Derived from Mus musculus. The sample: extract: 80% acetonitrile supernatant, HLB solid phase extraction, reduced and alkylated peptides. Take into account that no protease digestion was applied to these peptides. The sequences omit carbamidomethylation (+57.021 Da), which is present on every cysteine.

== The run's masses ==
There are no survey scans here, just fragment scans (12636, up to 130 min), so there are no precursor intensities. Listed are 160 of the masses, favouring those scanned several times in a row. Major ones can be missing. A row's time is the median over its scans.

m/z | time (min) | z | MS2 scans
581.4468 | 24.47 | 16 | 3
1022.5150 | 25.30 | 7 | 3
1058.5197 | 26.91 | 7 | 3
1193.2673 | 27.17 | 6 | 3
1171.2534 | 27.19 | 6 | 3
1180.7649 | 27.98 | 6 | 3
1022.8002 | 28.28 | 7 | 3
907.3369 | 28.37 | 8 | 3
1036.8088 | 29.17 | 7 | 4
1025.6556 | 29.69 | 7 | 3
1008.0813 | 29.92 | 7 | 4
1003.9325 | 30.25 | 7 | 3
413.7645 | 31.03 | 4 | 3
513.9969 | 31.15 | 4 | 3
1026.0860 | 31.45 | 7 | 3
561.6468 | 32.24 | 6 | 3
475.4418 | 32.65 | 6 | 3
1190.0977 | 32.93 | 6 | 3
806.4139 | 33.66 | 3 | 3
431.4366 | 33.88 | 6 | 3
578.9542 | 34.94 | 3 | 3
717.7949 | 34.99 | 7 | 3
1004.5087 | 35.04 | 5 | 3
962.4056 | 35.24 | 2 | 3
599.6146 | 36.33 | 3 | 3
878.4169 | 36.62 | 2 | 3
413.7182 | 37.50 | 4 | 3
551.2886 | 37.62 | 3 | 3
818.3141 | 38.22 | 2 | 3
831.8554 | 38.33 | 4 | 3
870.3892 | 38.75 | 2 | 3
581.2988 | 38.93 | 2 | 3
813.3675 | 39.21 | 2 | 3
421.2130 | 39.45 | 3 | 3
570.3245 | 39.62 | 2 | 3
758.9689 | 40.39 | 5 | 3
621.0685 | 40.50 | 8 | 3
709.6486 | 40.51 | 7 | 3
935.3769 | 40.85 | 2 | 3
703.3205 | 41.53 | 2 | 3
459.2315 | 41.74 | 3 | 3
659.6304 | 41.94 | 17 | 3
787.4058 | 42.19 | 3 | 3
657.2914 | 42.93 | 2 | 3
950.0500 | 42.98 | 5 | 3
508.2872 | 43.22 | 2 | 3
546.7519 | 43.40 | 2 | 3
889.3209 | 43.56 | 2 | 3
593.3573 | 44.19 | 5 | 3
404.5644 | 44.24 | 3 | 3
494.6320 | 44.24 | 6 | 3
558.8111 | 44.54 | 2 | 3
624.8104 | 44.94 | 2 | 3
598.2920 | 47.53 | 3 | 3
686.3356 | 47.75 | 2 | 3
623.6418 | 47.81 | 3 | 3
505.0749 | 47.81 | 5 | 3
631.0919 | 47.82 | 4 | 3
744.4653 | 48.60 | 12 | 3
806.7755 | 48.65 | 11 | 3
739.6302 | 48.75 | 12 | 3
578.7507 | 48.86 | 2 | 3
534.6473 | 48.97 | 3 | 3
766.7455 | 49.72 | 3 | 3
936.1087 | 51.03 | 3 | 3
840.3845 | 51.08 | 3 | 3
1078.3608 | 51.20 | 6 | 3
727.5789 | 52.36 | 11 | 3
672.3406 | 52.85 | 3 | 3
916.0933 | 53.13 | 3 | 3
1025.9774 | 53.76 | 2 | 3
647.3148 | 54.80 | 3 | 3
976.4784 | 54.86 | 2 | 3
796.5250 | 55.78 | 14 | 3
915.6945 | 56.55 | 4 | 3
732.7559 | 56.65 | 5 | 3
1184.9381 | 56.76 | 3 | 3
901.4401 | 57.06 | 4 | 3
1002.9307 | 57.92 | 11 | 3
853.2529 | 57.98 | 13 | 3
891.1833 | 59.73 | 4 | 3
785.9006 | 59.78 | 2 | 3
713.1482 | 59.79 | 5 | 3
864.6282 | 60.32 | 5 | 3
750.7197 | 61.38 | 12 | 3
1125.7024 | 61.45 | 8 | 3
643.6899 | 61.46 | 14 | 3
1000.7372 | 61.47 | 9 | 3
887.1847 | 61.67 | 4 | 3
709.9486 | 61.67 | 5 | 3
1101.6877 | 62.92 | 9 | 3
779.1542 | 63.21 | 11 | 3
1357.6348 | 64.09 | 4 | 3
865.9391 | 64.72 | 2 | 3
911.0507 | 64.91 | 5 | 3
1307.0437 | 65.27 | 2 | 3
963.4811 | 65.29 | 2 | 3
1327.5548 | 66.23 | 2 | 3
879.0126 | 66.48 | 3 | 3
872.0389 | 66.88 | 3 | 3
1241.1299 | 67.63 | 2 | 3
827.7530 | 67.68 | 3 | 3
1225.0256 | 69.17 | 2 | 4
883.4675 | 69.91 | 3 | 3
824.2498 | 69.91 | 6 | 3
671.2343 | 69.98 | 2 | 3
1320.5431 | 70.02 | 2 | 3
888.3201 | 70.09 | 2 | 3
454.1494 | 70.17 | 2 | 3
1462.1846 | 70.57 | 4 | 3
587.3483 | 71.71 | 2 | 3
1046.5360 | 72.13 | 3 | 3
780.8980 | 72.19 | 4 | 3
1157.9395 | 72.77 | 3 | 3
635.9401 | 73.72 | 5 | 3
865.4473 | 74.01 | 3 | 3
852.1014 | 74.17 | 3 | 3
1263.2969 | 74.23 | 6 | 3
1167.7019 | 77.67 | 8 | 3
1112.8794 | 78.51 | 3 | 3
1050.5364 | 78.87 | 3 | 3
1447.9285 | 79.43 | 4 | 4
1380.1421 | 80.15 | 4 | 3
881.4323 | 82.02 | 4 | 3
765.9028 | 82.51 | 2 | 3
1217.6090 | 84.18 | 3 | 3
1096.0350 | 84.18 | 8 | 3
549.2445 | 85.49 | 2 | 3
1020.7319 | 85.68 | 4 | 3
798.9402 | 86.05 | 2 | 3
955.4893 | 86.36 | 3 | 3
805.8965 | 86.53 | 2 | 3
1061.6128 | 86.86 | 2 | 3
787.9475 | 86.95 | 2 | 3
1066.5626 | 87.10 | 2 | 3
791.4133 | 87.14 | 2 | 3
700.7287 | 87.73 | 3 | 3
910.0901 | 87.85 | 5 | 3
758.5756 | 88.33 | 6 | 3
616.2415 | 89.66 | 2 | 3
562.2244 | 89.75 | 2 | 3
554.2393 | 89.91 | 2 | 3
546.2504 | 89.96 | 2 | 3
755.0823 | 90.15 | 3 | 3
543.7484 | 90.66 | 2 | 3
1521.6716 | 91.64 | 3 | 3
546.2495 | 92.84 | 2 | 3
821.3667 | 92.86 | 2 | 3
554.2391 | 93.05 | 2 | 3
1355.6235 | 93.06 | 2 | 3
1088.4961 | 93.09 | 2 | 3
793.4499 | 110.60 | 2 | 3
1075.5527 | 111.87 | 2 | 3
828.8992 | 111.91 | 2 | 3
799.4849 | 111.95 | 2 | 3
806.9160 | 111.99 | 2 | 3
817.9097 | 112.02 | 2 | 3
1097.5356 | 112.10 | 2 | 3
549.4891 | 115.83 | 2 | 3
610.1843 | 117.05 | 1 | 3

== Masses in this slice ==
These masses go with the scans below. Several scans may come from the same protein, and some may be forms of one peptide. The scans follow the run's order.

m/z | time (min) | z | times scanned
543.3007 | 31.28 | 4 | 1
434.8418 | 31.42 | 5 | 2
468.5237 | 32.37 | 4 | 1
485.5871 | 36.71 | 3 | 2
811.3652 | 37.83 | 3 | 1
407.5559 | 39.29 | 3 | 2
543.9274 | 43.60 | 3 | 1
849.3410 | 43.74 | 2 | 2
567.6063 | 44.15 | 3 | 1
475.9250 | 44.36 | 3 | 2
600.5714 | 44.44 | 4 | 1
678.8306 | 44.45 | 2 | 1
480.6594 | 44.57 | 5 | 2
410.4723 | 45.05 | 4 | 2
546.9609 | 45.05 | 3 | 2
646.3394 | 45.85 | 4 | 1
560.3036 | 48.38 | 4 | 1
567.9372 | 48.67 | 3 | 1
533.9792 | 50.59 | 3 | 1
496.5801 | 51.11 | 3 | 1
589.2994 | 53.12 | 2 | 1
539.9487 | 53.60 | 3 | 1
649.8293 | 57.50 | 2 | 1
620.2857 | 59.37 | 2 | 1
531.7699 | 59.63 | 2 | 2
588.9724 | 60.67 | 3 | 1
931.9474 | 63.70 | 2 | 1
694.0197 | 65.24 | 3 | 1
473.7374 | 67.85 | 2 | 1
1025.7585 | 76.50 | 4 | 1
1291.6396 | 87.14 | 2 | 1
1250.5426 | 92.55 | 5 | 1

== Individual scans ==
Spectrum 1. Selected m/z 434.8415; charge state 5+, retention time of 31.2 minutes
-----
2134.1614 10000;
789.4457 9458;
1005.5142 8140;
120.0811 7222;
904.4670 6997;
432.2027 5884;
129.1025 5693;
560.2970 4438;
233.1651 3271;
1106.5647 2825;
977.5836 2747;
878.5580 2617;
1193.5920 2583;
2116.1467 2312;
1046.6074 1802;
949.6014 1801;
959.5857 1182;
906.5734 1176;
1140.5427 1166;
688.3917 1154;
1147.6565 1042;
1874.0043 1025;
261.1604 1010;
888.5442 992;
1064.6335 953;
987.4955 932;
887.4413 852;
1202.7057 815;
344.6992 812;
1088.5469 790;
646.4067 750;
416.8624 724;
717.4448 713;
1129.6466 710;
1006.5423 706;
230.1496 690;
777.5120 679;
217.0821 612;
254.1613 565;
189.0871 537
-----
Matched peaks:
mz,ion
120.0811,immonium F
189.0871,internal ST
217.0821,internal TD
230.1496,internal TK
233.1651,a2
254.1613,internal PR
261.1604,b2
344.6992,y5^2
432.2027,y3
560.2970,y4
688.3917,y5
789.4457,y6
887.4413,y7-NH3
888.5442,b7-H2O
904.4670,y7
949.6014,a8
959.5857,b8-H2O
977.5836,b8
987.4955,y8-H2O
1005.5142,y8
1046.6074,b9-H2O
1064.6335,b9
1088.5469,y9-H2O
1106.5647,y9
1147.6565,b10-H2O
1193.5920,y10
ID: FLKRLFTASTTDTKKPRC
Probability correct: 99%

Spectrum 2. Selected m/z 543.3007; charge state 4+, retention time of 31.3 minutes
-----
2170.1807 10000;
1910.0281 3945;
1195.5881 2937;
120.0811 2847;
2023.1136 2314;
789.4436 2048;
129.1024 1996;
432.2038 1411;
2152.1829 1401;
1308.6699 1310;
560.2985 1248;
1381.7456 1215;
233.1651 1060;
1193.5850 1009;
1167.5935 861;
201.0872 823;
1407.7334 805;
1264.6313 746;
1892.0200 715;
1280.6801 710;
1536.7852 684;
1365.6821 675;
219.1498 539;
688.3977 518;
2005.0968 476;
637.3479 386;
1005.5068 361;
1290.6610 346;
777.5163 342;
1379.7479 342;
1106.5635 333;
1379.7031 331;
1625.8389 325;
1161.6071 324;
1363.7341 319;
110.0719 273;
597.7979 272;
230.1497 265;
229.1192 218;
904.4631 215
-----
The same neutral mass as scan 1, at another charge and at about the same time. Shared peaks include scan 1's y3, y4, y5, y6, y7, y8, y9 and y10.
Matched peaks:
mz,ion
120.0811,immonium F
230.1497,internal TK
233.1651,a2
432.2038,y3
560.2985,y4
637.3479,y16^3
688.3977,y5
789.4436,y6
904.4631,y7
1005.5068,y8
1106.5635,y9
1193.5850,y10
1264.6313,y11
1363.7341,b12-H2O
1365.6821,y12
1381.7456,b12
1625.8389,y14
1892.0200,y16-H2O
1910.0281,y16
2005.0968,y17-H2O
2023.1136,y17
2170.1807,parent
ID: FLKRLFTASTTDTKKPRC
Probability correct: 99%

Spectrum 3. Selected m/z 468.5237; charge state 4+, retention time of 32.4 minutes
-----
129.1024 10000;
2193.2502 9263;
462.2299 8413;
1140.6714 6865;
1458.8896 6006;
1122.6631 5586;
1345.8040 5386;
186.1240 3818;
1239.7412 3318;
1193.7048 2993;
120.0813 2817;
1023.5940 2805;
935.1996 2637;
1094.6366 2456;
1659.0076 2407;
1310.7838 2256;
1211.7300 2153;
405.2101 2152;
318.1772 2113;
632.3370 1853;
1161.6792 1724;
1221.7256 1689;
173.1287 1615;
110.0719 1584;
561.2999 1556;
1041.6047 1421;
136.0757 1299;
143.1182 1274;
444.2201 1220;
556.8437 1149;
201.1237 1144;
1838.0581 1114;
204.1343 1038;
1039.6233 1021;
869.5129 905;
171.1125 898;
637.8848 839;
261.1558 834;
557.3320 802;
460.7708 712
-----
Matched peaks:
mz,ion
143.1182,internal VA-CO
171.1125,internal VA
173.1287,internal TV-CO
186.1240,y2-H2O
201.1237,internal TV
204.1343,y2
261.1558,y3
318.1772,y4
405.2101,y5
444.2201,y6-H2O
462.2299,y6
561.2999,y7
632.3370,y8
869.5129,b8
1023.5940,b10-H2O
1041.6047,b10
1122.6631,b11-H2O
1140.6714,b11
1221.7256,b12-H2O
1239.7412,b12
1310.7838,b13
ID: KSQGKVLQATVVAVGSGGKG
Probability correct: 99%

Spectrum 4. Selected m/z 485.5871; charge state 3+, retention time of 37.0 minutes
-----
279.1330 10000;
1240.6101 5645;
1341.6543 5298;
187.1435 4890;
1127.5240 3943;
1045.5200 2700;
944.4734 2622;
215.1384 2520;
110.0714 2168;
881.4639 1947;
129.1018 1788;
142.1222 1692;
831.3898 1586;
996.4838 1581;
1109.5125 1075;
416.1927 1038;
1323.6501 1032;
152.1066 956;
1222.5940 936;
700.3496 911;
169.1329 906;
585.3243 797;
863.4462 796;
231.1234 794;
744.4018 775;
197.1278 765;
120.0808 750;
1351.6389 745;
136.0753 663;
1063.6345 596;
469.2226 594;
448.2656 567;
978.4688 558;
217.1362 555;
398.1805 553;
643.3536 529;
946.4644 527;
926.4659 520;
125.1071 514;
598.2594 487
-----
Matched peaks:
mz,ion
110.0714,immonium H
136.0753,immonium Y
187.1435,a2
197.1278,b2-H2O
215.1384,b2
279.1330,y2
398.1805,y3-H2O
416.1927,y3
643.3536,y5
744.4018,y6
863.4462,y7-H2O
881.4639,y7
978.4688,y8-H2O
996.4838,y8
1109.5125,y9-H2O
1127.5240,y9
1222.5940,y10-H2O
1240.6101,y10
1323.6501,y11-H2O
1341.6543,y11
ID: LTIMDHTVKHPY
Probability correct: 99%

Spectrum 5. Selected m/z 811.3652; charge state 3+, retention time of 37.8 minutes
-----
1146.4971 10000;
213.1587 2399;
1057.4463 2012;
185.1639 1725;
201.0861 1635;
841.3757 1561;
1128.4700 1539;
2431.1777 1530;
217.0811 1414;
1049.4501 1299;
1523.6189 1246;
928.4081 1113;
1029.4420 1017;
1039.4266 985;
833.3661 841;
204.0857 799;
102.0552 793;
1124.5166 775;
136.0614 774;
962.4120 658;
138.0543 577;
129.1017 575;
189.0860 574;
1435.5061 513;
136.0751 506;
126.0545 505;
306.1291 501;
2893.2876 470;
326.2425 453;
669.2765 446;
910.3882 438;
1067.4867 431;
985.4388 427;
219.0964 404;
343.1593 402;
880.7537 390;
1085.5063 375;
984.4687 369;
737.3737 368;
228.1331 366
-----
Matched peaks:
mz,ion
102.0552,immonium E
185.1639,a2
189.0860,internal DT-CO
201.0861,y2-H2O
213.1587,b2
217.0811,internal DT
219.0964,y2
228.1331,internal LN
306.1291,y3
326.2425,b3
343.1593,internal LND
737.3737,b7-NH3
833.3661,y8
962.4120,y9
1049.4501,y10
1067.4867,b10-H2O
1085.5063,b10
1124.5166,b11-H2O
1146.4971,y11
ID: VLLNDQADDTGGSPSENRGAESEA
Probability correct: 90%

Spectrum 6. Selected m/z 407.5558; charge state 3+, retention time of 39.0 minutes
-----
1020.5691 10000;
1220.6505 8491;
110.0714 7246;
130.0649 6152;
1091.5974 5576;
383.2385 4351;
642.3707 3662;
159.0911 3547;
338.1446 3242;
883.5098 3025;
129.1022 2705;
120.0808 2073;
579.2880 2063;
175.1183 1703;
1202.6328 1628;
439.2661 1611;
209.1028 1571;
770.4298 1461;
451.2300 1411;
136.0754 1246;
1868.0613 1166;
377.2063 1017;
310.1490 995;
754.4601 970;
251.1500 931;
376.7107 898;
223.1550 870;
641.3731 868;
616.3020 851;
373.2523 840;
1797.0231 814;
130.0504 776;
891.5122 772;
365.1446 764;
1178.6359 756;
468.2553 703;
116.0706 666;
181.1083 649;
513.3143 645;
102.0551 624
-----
Matched peaks:
mz,ion
102.0551,a1
120.0808,immonium F
175.1183,y1
376.7107,b6-H2O^2
377.2063,b6-NH3^2
451.2300,y3
468.2553,y7^2
579.2880,y4
642.3707,b5
770.4298,b6
1091.5974,y8
1220.6505,parent
ID: ERSRLQEFR
Probability correct: 90%

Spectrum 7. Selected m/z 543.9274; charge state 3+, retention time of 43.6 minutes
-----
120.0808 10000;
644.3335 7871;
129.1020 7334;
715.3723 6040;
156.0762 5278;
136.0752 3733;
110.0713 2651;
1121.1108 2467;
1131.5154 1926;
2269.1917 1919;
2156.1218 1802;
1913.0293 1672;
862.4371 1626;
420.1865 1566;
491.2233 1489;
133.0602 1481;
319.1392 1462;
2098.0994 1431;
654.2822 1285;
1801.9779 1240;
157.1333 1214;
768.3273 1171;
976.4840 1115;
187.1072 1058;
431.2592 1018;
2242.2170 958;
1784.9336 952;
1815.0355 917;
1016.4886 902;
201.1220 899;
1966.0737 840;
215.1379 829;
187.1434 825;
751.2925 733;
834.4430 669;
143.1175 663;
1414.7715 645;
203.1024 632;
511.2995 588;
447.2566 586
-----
Matched peaks:
mz,ion
110.0713,immonium H
120.0808,immonium F
136.0752,immonium Y
156.0762,y1
201.1220,internal LS
319.1392,y2
420.1865,y3
491.2233,y4
511.2995,b5-H2O
644.3335,b6
654.2822,y5
715.3723,b7
768.3273,y6
834.4430,a8
862.4371,b8
976.4840,b9
ID: RALSTDAFNYATYH
Probability correct: 99%

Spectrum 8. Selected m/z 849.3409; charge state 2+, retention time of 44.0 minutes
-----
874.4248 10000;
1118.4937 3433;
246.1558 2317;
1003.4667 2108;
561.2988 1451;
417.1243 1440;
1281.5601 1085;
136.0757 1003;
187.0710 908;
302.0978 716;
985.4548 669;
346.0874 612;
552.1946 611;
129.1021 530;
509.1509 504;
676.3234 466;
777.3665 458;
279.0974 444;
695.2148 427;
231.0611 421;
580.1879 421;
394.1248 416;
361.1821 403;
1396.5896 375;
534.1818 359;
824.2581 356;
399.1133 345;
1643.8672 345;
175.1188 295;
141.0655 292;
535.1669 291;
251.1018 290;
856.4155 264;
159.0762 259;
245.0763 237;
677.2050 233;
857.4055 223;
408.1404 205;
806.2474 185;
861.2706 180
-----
Matched peaks:
mz,ion
136.0757,immonium Y
159.0762,a2
175.1188,y1
187.0710,b2
231.0611,internal DD
245.0763,internal DE
246.1558,y2
251.1018,internal DY-CO
279.0974,internal DY
302.0978,b3
346.0874,internal DDD
361.1821,y3
394.1248,internal DDY
399.1133,b4-H2O
408.1404,internal YDE
417.1243,b4
509.1509,internal DDDY
552.1946,a5
561.2988,y5
580.1879,b5
676.3234,y6
677.2050,b6-H2O
695.2148,b6
777.3665,y7
806.2474,b7-H2O
824.2581,b7
856.4155,y8-H2O
857.4055,y8-NH3
874.4248,y8
985.4548,y9-H2O
1003.4667,y9
1118.4937,y10
1281.5601,y11
1396.5896,y12
ID: ADDDYDEPTDSLDAR
Probability correct: 99%

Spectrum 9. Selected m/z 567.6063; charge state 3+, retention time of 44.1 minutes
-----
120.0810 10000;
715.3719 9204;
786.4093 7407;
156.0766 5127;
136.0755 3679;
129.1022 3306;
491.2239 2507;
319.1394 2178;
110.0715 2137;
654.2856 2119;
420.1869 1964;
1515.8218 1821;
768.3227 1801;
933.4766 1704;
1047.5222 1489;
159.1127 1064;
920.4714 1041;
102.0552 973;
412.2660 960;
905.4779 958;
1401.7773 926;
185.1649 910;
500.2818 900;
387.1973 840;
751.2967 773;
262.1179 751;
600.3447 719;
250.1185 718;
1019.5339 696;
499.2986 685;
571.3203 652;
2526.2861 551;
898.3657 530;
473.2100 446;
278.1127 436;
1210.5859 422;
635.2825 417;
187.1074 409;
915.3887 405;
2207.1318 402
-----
Compared with scan 7, this peptide measures about 71.04 Da heavier. Recurring here: that scan's y1, y2, y3, y4, y5 and y6. Moved by the same mass: that scan's b6 to 715.3719 (b7 here), b7 to 786.4093 (b8 here), b8 to 933.4766 (b9 here), b9 to 1047.5222 (b10 here).
Matched peaks:
mz,ion
110.0715,immonium H
120.0810,immonium F
136.0755,immonium Y
156.0766,y1
250.1185,internal NY-CO
262.1179,internal FN
278.1127,internal NY
319.1394,y2
412.2660,b4
420.1869,y3
473.2100,y4-H2O
491.2239,y4
499.2986,b5
600.3447,b6
654.2856,y5
715.3719,b7
751.2967,y6-NH3
768.3227,y6
786.4093,b8
898.3657,y7-NH3
905.4779,a9
933.4766,b9
1047.5222,b10
1210.5859,b11
ID: ARALSTDAFNYATYH
Probability correct: 99%

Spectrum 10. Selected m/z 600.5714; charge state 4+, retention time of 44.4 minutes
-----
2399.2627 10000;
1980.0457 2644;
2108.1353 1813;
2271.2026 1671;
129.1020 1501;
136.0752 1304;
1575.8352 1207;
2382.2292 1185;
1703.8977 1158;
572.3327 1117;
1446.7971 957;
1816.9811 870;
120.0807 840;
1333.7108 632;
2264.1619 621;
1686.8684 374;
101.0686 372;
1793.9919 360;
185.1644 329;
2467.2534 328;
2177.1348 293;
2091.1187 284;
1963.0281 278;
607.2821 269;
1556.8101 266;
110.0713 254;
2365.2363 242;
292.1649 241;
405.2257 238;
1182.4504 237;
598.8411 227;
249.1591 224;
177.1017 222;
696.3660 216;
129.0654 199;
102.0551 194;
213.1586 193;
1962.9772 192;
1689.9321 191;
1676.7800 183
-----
Matched peaks:
mz,ion
102.0551,immonium E
129.0654,b2
136.0752,immonium Y
292.1649,internal YK
405.2257,y3
607.2821,y5
696.3660,b6
1333.7108,y10
1446.7971,y11
1575.8352,y12
1686.8684,y13-NH3
1703.8977,y13
1816.9811,y14
1963.0281,y15-NH3
1980.0457,y15
2091.1187,y16-NH3
2108.1353,y16
2271.2026,y17
2399.2627,parent
ID: GAYKYIQELWRKKQSDVMR
Probability correct: 99%

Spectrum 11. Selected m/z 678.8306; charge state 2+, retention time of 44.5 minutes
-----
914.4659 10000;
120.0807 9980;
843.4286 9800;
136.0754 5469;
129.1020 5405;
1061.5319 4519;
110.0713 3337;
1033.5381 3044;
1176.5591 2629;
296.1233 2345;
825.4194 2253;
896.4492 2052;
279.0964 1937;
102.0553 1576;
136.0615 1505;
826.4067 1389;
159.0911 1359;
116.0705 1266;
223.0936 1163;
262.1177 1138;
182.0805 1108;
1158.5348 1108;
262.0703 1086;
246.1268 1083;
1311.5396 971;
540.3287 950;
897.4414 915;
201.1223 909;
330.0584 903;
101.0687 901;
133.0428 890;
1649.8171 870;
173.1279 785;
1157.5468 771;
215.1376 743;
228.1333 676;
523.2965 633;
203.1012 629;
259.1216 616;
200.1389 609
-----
Matched peaks:
mz,ion
120.0807,immonium F
136.0754,immonium Y
173.1279,internal LS-CO
182.0805,y1
201.1223,internal LS
262.1177,internal FN
279.0964,y2-NH3
296.1233,y2
523.2965,b5-NH3
540.3287,b5
825.4194,b8-H2O
826.4067,b8-NH3
843.4286,b8
896.4492,b9-H2O
897.4414,b9-NH3
914.4659,b9
1033.5381,a10
1061.5319,b10
1157.5468,y10
ID: QARALSTDAFNY
Probability correct: 99%

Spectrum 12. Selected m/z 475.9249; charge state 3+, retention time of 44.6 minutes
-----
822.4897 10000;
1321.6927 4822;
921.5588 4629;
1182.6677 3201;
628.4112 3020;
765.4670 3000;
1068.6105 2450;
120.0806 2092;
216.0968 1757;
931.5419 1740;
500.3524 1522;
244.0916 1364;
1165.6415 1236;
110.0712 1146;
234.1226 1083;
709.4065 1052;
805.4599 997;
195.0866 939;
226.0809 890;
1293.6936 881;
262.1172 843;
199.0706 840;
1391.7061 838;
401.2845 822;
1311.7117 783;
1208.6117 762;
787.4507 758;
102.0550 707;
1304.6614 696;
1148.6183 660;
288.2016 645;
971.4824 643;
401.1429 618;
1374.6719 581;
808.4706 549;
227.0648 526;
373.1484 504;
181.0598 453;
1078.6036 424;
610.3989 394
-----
Matched peaks:
mz,ion
102.0550,immonium E
110.0712,immonium H
120.0806,immonium F
195.0866,internal GH
216.0968,a2
226.0809,b2-H2O
227.0648,b2-NH3
234.1226,internal NF-CO
244.0916,b2
262.1172,internal NF
288.2016,y2
401.2845,y3
500.3524,y4
628.4112,y5
765.4670,y6
805.4599,y7-NH3
822.4897,y7
921.5588,y8
1165.6415,y10-NH3
1182.6677,y10
1293.6936,y11-H2O
1311.7117,y11
ID: NENFVGHQVLRI
Probability correct: 99%

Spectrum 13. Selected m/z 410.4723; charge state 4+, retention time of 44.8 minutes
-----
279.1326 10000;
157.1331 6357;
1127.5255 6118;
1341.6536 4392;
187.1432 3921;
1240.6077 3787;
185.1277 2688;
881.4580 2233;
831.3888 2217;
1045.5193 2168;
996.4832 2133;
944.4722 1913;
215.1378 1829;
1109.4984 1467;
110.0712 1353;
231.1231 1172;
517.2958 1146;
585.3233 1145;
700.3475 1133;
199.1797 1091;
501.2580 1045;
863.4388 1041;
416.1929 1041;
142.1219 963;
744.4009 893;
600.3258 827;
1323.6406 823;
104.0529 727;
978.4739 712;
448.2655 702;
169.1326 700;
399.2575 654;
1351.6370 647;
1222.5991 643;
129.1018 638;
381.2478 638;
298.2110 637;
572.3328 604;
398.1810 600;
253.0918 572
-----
Compared with scan 4, the neutral mass is about 184.12 Da heavier. The peaks in common include scan 4's y2, y3, y6, y7, y8, y9, y10 and y11. Moved by the same mass: scan 4's b2 to 399.2575 (b4 here).
Matched peaks:
mz,ion
104.0529,immonium M
110.0712,immonium H
157.1331,a2
185.1277,b2
187.1432,internal LT-CO
215.1378,internal LT
253.0918,internal DH
279.1326,y2
298.2110,b3
381.2478,b4-H2O
398.1810,y3-H2O
399.2575,b4
416.1929,y3
744.4009,y6
881.4580,y7
978.4739,y8-H2O
996.4832,y8
1127.5255,y9
1222.5991,y10-H2O
1240.6077,y10
1323.6406,y11-H2O
1341.6536,y11
ID: ALLTIMDHTVKHPY
Probability correct: 99%

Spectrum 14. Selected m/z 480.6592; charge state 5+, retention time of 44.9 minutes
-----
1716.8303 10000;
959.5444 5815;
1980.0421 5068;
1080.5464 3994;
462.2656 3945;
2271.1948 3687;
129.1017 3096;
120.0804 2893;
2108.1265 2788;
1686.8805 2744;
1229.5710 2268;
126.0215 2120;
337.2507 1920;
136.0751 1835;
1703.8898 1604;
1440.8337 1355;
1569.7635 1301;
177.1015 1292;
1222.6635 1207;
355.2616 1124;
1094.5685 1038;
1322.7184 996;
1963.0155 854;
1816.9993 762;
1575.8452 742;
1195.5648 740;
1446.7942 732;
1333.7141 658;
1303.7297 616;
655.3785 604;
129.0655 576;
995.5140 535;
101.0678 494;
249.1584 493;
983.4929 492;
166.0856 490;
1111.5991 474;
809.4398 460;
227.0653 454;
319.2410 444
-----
The same neutral mass as scan 10, at another charge and at about the same time. Recurring here: that scan's y10, y11, y12, y13, y14, y15, y16 and y17.
Matched peaks:
mz,ion
129.0655,b2
136.0751,immonium Y
1333.7141,y10
1446.7942,y11
1575.8452,y12
1686.8805,y13-NH3
1703.8898,y13
1816.9993,y14
1963.0155,y15-NH3
1980.0421,y15
2108.1265,y16
2271.1948,y17
ID: GAYKYIQELWRKKQSDVMR
Probability correct: 90%

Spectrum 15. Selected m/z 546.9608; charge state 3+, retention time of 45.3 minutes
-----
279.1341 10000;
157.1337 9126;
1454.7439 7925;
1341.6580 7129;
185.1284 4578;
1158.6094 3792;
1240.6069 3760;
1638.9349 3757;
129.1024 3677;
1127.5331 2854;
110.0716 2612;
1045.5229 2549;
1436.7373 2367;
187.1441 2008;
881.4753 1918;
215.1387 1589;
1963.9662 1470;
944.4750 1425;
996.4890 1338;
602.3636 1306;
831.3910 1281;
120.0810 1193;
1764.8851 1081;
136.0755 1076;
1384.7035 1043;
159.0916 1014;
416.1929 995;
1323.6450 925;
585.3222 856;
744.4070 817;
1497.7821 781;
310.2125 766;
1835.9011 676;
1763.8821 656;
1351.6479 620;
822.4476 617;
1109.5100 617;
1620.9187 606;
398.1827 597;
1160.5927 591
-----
Same neutral mass as scan 13, at another charge. Shared peaks include scan 13's b2, y2, y3, y6, y8, y9, y10 and y11.
Matched peaks:
mz,ion
110.0716,immonium H
136.0755,immonium Y
157.1337,a2
185.1284,b2
187.1441,internal LT-CO
215.1387,internal LT
279.1341,y2
398.1827,y3-H2O
416.1929,y3
744.4070,y6
996.4890,y8
1109.5100,y9-H2O
1127.5331,y9
1240.6069,y10
1323.6450,y11-H2O
1341.6580,y11
1436.7373,y12-H2O
1454.7439,y12
ID: ALLTIMDHTVKHPY
Probability correct: 99%

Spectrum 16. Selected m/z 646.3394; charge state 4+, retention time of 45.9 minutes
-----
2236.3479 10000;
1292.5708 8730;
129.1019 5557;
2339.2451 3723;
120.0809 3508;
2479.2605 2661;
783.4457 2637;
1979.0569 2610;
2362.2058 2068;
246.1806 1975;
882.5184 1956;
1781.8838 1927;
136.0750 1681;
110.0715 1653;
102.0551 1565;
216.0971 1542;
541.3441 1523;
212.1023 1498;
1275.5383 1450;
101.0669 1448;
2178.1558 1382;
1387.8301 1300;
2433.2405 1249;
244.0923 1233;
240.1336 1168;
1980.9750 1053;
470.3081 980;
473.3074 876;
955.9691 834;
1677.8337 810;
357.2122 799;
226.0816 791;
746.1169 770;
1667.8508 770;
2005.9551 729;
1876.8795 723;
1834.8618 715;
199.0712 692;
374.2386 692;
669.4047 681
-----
Compared with scan 12, this peptide measures about 1156.58 Da heavier. Shared peaks include that scan's b2. Shifted by that mass: scan 12's y7 to 1979.0569 (y18 here), y10 to 2339.2451 (y21 here).
Matched peaks:
mz,ion
102.0551,immonium E
110.0715,immonium H
120.0809,immonium F
216.0971,a2
226.0816,b2-H2O
244.0923,b2
246.1806,y2
357.2122,y3-NH3
374.2386,y3
470.3081,internal LRIS
473.3074,y4
955.9691,b17^2
1781.8838,b16
1979.0569,y18
2339.2451,y21
ID: NENFVGHQVLRISATDEAQVQKV
Probability correct: 90%

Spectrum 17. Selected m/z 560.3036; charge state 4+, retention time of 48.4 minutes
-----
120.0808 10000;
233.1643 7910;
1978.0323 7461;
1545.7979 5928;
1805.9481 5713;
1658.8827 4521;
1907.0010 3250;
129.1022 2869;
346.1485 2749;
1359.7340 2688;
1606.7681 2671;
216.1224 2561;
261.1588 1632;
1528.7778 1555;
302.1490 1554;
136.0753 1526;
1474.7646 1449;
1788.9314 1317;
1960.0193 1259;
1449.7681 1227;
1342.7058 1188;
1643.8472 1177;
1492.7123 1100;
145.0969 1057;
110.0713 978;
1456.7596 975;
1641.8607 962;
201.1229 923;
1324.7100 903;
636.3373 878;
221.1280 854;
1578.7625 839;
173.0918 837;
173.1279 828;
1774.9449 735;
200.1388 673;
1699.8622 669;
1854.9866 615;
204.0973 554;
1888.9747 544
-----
Matched peaks:
mz,ion
110.0713,immonium H
120.0808,immonium F
136.0753,immonium Y
145.0969,internal AT-CO
173.0918,internal AT
200.1388,internal AK
204.0973,y2
233.1643,a2
261.1588,b2
636.3373,y16^3
1342.7058,y11-NH3
1359.7340,y11
1456.7596,y12-H2O
1474.7646,y12
1528.7778,y13-NH3
1545.7979,y13
1641.8607,y14-NH3
1658.8827,y14
1788.9314,y15-NH3
1805.9481,y15
1888.9747,y16-H2O
1907.0010,y16
1960.0193,y17-H2O
1978.0323,y17
ID: FIATFIADHIRHHAKYLNA
Probability correct: 90%

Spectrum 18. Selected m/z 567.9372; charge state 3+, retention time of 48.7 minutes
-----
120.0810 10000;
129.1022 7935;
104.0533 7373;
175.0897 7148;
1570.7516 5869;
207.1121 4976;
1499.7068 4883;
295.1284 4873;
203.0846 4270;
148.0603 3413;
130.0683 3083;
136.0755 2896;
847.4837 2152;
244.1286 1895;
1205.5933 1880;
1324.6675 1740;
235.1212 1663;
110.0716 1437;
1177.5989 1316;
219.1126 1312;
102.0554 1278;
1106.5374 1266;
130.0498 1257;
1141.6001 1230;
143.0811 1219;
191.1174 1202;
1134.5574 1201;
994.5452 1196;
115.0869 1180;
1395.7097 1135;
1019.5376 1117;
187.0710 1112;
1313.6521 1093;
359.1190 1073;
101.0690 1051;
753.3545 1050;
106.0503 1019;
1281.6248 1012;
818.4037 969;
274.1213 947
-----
Matched peaks:
mz,ion
102.0554,immonium E
104.0533,immonium M
115.0869,internal AA-CO
120.0810,immonium F
130.0498,y1-H2O
143.0811,internal AA
148.0603,y1
175.0897,a2
187.0710,internal AD
191.1174,internal AF-CO
203.0846,b2
219.1126,internal AF
274.1213,b3
295.1284,y2
359.1190,internal ADGD
753.3545,y6
994.5452,y8
1141.6001,y9
1313.6521,y11
1499.7068,y13
1570.7516,y14
ID: MAADGDFKIKCVAFE
Probability correct: 99%

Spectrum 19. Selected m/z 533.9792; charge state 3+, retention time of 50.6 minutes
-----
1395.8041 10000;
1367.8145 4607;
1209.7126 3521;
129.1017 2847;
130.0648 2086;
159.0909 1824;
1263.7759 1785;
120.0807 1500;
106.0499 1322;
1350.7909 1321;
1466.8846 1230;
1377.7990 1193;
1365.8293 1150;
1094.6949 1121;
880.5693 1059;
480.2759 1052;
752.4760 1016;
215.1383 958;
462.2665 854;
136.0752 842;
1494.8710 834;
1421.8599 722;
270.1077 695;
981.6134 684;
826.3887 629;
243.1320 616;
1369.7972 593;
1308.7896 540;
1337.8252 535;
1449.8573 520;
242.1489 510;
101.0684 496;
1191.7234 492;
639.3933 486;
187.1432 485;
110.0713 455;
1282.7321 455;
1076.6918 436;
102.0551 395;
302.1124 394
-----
Matched peaks:
mz,ion
106.0499,y1
159.0909,immonium W
187.1432,internal TI-CO
215.1383,internal TI
302.1124,internal DW
639.3933,b6
752.4760,b7
880.5693,b8
981.6134,b9
1076.6918,b10-H2O
1094.6949,b10
1191.7234,b11-H2O
1209.7126,b11
1367.8145,a12
1377.7990,b12-H2O
1395.8041,b12
1466.8846,a13
1494.8710,b13
ID: (+42.01)-AGRKLALKTIDWVS
Probability correct: 99%

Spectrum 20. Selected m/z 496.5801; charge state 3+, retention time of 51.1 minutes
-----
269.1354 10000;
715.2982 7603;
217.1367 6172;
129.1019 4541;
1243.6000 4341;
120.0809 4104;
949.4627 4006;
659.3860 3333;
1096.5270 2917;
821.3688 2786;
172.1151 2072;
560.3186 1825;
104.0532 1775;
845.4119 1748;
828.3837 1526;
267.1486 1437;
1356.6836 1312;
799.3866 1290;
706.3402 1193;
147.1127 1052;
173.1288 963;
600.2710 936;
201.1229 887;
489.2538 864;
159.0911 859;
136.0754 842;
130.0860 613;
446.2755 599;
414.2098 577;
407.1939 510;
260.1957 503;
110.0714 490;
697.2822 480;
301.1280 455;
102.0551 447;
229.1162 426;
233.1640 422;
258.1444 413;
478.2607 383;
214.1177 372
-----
Matched peaks:
mz,ion
102.0551,immonium E
104.0532,immonium M
120.0809,immonium F
129.1019,y1-H2O
130.0860,y1-NH3
147.1127,y1
217.1367,a2
258.1444,y2-H2O
407.1939,y3
706.3402,y6
821.3688,y7
949.4627,y8
1096.5270,y9
1243.6000,y10
1356.6836,y11
ID: MIFFKDGLEMEK
Probability correct: 99%

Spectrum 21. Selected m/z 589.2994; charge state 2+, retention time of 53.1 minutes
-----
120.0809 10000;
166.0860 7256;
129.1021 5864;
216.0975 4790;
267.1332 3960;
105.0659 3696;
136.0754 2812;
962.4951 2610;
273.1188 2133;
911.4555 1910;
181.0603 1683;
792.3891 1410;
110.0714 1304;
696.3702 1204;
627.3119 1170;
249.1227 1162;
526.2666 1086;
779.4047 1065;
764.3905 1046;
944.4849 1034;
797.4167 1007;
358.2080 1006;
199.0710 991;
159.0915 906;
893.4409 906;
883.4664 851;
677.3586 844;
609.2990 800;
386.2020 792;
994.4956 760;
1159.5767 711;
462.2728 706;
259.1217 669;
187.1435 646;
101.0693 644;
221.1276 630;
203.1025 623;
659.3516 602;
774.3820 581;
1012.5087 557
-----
Matched peaks:
mz,ion
101.0693,immonium Q
120.0809,immonium F
136.0754,immonium Y
166.0860,y1
199.0710,b2-NH3
216.0975,b2
249.1227,y2-H2O
267.1332,y2
273.1188,b3
358.2080,a4
386.2020,b4
462.2728,internal GIKY
526.2666,internal KYSF
659.3516,b6-H2O
677.3586,b6
764.3905,b7
774.3820,y6-H2O
792.3891,y6
883.4664,a8
893.4409,b8-H2O
911.4555,b8
944.4849,y8-H2O
962.4951,y8
994.4956,b9-H2O
1012.5087,b9
ID: SQGIKYSFTF
Probability correct: 99%

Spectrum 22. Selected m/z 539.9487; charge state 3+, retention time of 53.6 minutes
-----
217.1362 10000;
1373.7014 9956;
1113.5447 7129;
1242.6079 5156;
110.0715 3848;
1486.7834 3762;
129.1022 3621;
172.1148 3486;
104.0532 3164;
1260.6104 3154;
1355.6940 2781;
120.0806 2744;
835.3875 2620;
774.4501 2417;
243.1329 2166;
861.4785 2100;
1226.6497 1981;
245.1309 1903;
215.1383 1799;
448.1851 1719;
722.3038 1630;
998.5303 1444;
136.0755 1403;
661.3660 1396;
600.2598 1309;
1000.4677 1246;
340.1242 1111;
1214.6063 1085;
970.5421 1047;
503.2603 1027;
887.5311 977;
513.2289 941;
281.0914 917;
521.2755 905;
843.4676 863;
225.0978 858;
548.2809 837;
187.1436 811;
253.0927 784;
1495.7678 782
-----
Matched peaks:
mz,ion
104.0532,immonium M
110.0715,immonium H
136.0755,immonium Y
217.1362,a2
225.0978,internal SH
243.1329,y2-H2O
245.1309,b2
253.0927,internal HD
340.1242,internal SHD
513.2289,y4
521.2755,b4
548.2809,internal IYRD
600.2598,y5
1242.6079,y10-H2O
1260.6104,y10
1355.6940,y11-H2O
1373.7014,y11
1486.7834,y12
ID: MIIYRDLISHDEL
Probability correct: 99%

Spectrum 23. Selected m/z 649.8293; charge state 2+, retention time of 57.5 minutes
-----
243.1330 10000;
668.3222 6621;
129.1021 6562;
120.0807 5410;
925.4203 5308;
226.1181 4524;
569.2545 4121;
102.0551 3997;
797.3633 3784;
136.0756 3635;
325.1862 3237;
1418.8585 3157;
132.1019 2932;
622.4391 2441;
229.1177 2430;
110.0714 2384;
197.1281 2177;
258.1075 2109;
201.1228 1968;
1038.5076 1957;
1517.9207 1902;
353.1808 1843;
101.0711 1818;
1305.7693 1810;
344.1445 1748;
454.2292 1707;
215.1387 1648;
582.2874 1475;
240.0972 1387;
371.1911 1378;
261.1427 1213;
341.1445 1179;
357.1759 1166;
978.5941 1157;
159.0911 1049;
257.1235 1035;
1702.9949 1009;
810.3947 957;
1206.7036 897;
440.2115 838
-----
Matched peaks:
mz,ion
102.0551,immonium E
132.1019,y1
243.1330,y2-H2O
261.1427,y2
357.1759,b4
454.2292,b5
569.2545,b6
925.4203,b9
1038.5076,b10
ID: AAVDPDEINIEI
Probability correct: 98%

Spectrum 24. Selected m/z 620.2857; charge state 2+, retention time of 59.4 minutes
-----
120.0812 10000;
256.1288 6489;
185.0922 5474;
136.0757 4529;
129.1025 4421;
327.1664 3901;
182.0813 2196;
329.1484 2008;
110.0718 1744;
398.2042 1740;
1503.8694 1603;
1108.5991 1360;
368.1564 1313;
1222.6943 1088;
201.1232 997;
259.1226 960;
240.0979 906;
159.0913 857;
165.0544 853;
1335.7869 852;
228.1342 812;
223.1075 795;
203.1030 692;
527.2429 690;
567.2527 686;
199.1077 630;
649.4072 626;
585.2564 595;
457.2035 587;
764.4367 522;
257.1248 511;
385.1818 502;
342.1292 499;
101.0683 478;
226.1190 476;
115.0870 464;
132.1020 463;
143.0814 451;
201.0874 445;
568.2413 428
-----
Matched peaks:
mz,ion
115.0870,internal AA-CO
120.0812,immonium F
136.0757,immonium Y
143.0814,internal AA
182.0813,y1
185.0922,b2
201.0874,internal AE
228.1342,a3
256.1288,b3
257.1248,internal QQ
327.1664,b4
329.1484,y2
385.1818,internal QQQ
398.2042,b5
457.2035,y3
527.2429,b6
567.2527,y4-H2O
568.2413,y4-NH3
585.2564,y4
ID: (+42.01)-AAAAAEQQQFY
Probability correct: 99%

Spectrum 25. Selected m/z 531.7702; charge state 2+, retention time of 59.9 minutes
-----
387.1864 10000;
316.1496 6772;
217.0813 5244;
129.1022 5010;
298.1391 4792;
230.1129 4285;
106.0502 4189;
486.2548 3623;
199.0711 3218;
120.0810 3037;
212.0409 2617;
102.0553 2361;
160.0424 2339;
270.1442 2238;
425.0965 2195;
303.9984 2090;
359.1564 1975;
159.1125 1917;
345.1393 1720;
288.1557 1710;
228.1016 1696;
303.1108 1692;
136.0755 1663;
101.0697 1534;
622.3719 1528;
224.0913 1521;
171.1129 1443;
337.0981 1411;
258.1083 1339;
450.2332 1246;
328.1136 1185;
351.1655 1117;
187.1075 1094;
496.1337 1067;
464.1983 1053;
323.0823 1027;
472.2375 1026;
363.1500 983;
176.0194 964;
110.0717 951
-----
Matched peaks:
mz,ion
101.0697,immonium Q
102.0553,a1
106.0502,y1
159.1125,internal SV-CO
171.1129,internal VA
187.1075,internal SV
199.0711,b2-H2O
217.0813,b2
230.1129,internal TQ
258.1083,internal QE
288.1557,a3
298.1391,b3-H2O
316.1496,b3
345.1393,y3-H2O
359.1564,internal TQE
363.1500,y3
387.1864,b4
464.1983,y4
472.2375,internal LTQE
486.2548,b5
ID: (+42.01)-SSVAVLTQES
Probability correct: 99%

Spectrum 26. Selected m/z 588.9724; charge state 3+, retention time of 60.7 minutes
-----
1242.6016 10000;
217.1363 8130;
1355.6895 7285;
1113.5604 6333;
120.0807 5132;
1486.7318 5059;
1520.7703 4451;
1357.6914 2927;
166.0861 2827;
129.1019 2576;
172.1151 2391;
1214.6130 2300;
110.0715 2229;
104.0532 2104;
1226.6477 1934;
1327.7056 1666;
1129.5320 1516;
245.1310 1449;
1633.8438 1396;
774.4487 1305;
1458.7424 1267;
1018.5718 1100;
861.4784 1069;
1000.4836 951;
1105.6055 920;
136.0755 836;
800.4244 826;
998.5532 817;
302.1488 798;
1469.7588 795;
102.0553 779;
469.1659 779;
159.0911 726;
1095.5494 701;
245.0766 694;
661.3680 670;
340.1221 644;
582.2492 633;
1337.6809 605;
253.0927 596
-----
Compared with scan 22, the neutral mass is about 147.07 Da heavier. Shared peaks include that scan's b2. Moved by the same mass: scan 22's y11 to 1520.7703 (y12 here), y12 to 1633.8438 (y13 here).
Matched peaks:
mz,ion
102.0553,immonium E
104.0532,immonium M
110.0715,immonium H
120.0807,immonium F
136.0755,immonium Y
166.0861,y1
217.1363,a2
245.0766,internal DE
245.1310,b2
253.0927,internal HD
340.1221,internal SHD
469.1659,internal SHDE
1018.5718,b8
1105.6055,b9
1357.6914,b11
1458.7424,a12
1486.7318,b12
1520.7703,y12
1633.8438,y13
ID: MIIYRDLISHDELF
Probability correct: 99%

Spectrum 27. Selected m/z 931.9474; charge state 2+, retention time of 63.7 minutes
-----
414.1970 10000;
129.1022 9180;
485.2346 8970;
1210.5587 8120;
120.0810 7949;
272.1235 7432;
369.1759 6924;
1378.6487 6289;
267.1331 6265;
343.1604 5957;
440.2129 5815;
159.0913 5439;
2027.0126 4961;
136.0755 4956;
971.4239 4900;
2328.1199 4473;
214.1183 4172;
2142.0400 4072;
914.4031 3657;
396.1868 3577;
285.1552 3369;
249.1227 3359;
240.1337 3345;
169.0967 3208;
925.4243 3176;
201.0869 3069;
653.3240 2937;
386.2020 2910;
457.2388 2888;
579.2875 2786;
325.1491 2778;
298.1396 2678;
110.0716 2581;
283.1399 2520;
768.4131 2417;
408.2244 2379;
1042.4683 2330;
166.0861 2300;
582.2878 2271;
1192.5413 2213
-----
Matched peaks:
mz,ion
120.0810,immonium F
166.0861,y1
169.0967,internal AP
201.0869,b2
214.1183,internal AAA
240.1337,internal AAP
249.1227,y2-H2O
267.1331,y2
272.1235,b3
283.1399,internal PGQ
285.1552,internal AAAA
325.1491,b4-H2O
343.1604,b4
386.2020,a5
396.1868,b5-H2O
408.2244,internal PAPAA
414.1970,b5
457.2388,a6
485.2346,b6
582.2878,b7
653.3240,b8
914.4031,y8
971.4239,y9
1042.4683,y10
1192.5413,y12-H2O
1210.5587,y12
1378.6487,y14
ID: AEAAAAPAPAAGPGQMSFTF
Probability correct: 90%

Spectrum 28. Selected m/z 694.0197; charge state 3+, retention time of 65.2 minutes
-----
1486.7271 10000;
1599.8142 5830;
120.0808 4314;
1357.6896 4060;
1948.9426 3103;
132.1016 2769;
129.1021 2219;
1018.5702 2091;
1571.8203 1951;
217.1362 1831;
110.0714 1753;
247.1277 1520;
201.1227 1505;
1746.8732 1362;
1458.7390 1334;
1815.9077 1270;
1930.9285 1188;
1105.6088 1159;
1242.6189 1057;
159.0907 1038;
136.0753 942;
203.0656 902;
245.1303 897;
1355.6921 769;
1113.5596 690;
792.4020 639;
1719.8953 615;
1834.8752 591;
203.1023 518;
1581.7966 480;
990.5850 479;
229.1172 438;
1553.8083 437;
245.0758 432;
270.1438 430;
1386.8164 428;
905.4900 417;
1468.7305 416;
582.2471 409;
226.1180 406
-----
Relative to scan 26, this peptide measures about 315.14 Da heavier. Shared peaks include that scan's b2, b8, b9, b11 and b12.
Matched peaks:
mz,ion
110.0714,immonium H
120.0808,immonium F
132.1016,y1
136.0753,immonium Y
201.1227,internal IS
203.0656,internal SD
217.1362,a2
229.1172,y2-H2O
245.0758,internal DE
245.1303,b2
247.1277,y2
792.4020,b6
905.4900,b7
1018.5702,b8
1105.6088,b9
1357.6896,b11
1458.7390,a12
1468.7305,b12-H2O
1486.7271,b12
1571.8203,a13
1581.7966,b13-H2O
1599.8142,b13
1746.8732,b14
1815.9077,b15-H2O
1930.9285,b16-H2O
1948.9426,b16
ID: MIIYRDLISHDELFSDI
Probability correct: 99%

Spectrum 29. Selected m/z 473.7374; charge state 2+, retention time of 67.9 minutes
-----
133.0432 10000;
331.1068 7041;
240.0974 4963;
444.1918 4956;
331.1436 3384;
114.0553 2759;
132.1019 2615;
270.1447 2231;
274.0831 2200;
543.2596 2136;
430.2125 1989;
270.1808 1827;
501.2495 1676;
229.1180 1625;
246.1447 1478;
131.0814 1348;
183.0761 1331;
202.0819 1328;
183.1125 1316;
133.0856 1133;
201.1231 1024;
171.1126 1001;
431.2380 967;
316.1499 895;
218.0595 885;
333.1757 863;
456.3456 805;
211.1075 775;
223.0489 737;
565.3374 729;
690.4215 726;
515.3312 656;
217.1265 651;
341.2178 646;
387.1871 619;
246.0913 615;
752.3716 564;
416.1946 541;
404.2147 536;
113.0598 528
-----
Matched peaks:
mz,ion
114.0553,b1
132.1019,y1
133.0432,immonium C(cam)
229.1180,y2-NH3
246.0913,a2
246.1447,y2
270.1808,internal GLV
274.0831,b2
316.1499,y3-NH3
331.1068,b3
331.1436,internal CGL
333.1757,y3
341.2178,internal GLVA
387.1871,y4-NH3
404.2147,y4
416.1946,a4
430.2125,internal CGLV
444.1918,b4
543.2596,b5
ID: (+42.01)-ACGLVASNL
Probability correct: 99%

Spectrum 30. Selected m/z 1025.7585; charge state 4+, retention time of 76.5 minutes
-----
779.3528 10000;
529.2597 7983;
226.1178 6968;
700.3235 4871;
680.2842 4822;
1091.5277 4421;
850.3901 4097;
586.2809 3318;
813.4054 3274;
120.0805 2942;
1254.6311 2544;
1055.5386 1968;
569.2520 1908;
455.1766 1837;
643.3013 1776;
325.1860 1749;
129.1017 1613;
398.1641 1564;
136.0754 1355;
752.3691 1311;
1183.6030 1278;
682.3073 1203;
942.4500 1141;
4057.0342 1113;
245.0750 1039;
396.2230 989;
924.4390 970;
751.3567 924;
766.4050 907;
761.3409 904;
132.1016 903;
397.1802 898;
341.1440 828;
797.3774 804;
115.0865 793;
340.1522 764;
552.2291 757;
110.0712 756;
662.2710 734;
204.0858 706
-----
Matched peaks: -
ID: unassigned

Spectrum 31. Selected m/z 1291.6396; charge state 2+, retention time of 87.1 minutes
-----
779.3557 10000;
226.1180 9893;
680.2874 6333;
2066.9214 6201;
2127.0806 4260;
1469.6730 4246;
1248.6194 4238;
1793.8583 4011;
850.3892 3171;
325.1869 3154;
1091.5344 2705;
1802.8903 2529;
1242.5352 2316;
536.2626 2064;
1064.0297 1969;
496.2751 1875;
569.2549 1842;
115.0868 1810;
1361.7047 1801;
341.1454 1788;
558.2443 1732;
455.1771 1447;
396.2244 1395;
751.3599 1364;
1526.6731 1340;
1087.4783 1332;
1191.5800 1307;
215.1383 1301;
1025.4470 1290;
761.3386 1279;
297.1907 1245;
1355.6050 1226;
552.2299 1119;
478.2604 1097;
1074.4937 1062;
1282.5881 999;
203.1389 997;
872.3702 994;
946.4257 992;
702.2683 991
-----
Matched peaks: -
ID: no confident match

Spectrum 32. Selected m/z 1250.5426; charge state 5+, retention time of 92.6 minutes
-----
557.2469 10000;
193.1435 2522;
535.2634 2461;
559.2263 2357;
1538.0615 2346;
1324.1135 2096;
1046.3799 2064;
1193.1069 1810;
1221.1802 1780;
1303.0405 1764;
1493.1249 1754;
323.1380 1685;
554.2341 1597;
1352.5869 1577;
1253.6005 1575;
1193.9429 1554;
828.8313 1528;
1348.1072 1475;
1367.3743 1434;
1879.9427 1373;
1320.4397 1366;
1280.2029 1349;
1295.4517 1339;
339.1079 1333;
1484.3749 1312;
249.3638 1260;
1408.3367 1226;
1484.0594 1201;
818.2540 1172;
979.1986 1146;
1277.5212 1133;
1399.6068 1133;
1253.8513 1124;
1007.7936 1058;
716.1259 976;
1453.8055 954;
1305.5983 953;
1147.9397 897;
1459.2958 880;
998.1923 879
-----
Matched peaks: -
ID: no reliable match

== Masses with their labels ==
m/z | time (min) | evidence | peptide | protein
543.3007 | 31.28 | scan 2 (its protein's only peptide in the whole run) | FLKRLFTASTTDTKKPRC | Tmed6 (rests on one peptide)
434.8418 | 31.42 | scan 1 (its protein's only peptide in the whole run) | FLKRLFTASTTDTKKPRC | Tmed6 (rests on one peptide)
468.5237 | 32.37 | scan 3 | KSQGKVLQATVVAVGSGGKG | Hspe1
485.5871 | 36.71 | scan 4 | LTIMDHTVKHPY | Cpa1
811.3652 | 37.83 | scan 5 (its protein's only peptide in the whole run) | VLLNDQADDTGGSPSENRGAESEA | Appl2 (rests on one peptide)
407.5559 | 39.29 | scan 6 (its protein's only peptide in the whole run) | ERSRLQEFR | Kif7 (rests on one peptide)
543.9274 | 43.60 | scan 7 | RALSTDAFNYATYH | Cpa1
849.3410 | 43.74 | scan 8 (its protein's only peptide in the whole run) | ADDDYDEPTDSLDAR | Fgb (rests on one peptide)
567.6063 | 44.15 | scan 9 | ARALSTDAFNYATYH | Cpa1
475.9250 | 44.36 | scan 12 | NENFVGHQVLRI | Cpa1
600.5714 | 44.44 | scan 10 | GAYKYIQELWRKKQSDVMR | Rpl15
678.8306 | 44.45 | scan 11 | QARALSTDAFNY | Cpa1
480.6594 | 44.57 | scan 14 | GAYKYIQELWRKKQSDVMR | Rpl15
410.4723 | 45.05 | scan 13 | ALLTIMDHTVKHPY | Cpa1
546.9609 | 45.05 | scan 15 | ALLTIMDHTVKHPY | Cpa1
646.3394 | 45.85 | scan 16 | NENFVGHQVLRISATDEAQVQKV | Cpa1
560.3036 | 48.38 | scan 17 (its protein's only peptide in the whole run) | FIATFIADHIRHHAKYLNA | Esd (rests on one peptide)
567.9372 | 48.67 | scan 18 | MAADGDFKIKCVAFE | Lgals1
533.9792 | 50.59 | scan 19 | (+42.01)-AGRKLALKTIDWVS | Atp5pd
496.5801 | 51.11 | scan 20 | MIFFKDGLEMEK | Tpt1
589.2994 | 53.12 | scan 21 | SQGIKYSFTF | Cpa1
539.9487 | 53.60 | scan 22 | MIIYRDLISHDEL | Tpt1
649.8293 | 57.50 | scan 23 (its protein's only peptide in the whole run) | AAVDPDEINIEI | Usp16 (rests on one peptide)
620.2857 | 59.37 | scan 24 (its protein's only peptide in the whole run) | (+42.01)-AAAAAEQQQFY | Ipo5 (rests on one peptide)
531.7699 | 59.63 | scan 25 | (+42.01)-SSVAVLTQES | Hdlbp
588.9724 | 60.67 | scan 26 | MIIYRDLISHDELF | Tpt1
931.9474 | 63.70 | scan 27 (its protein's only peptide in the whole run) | AEAAAAPAPAAGPGQMSFTF | Atp5f1d (rests on one peptide)
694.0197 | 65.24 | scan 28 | MIIYRDLISHDELFSDI | Tpt1
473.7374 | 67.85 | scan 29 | (+42.01)-ACGLVASNL | Lgals1
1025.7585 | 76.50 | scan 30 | no label | -
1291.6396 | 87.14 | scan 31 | no label | -
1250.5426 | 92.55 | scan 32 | no label | -

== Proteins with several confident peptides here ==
- Scans 4, 7, 9, 11, 12, 13, 15, 16 and 21: 8 peptides of Carboxypeptidase A1 (Cpa1, Q7TPZ8). These scans cover residues 17-39, 108-123, 370-379 and 406-419 of its 419 residues.
- Scans 18 and 29: 2 peptides of Galectin-1 (Lgals1, P16045). These scans cover residues 2-10 and 121-135 of its 135 residues.
- Scans 20, 22, 26 and 28: 4 peptides of Translationally-controlled tumor protein (Tpt1, P63028). These scans cover residues 1-17 and 160-171 of its 172 residues.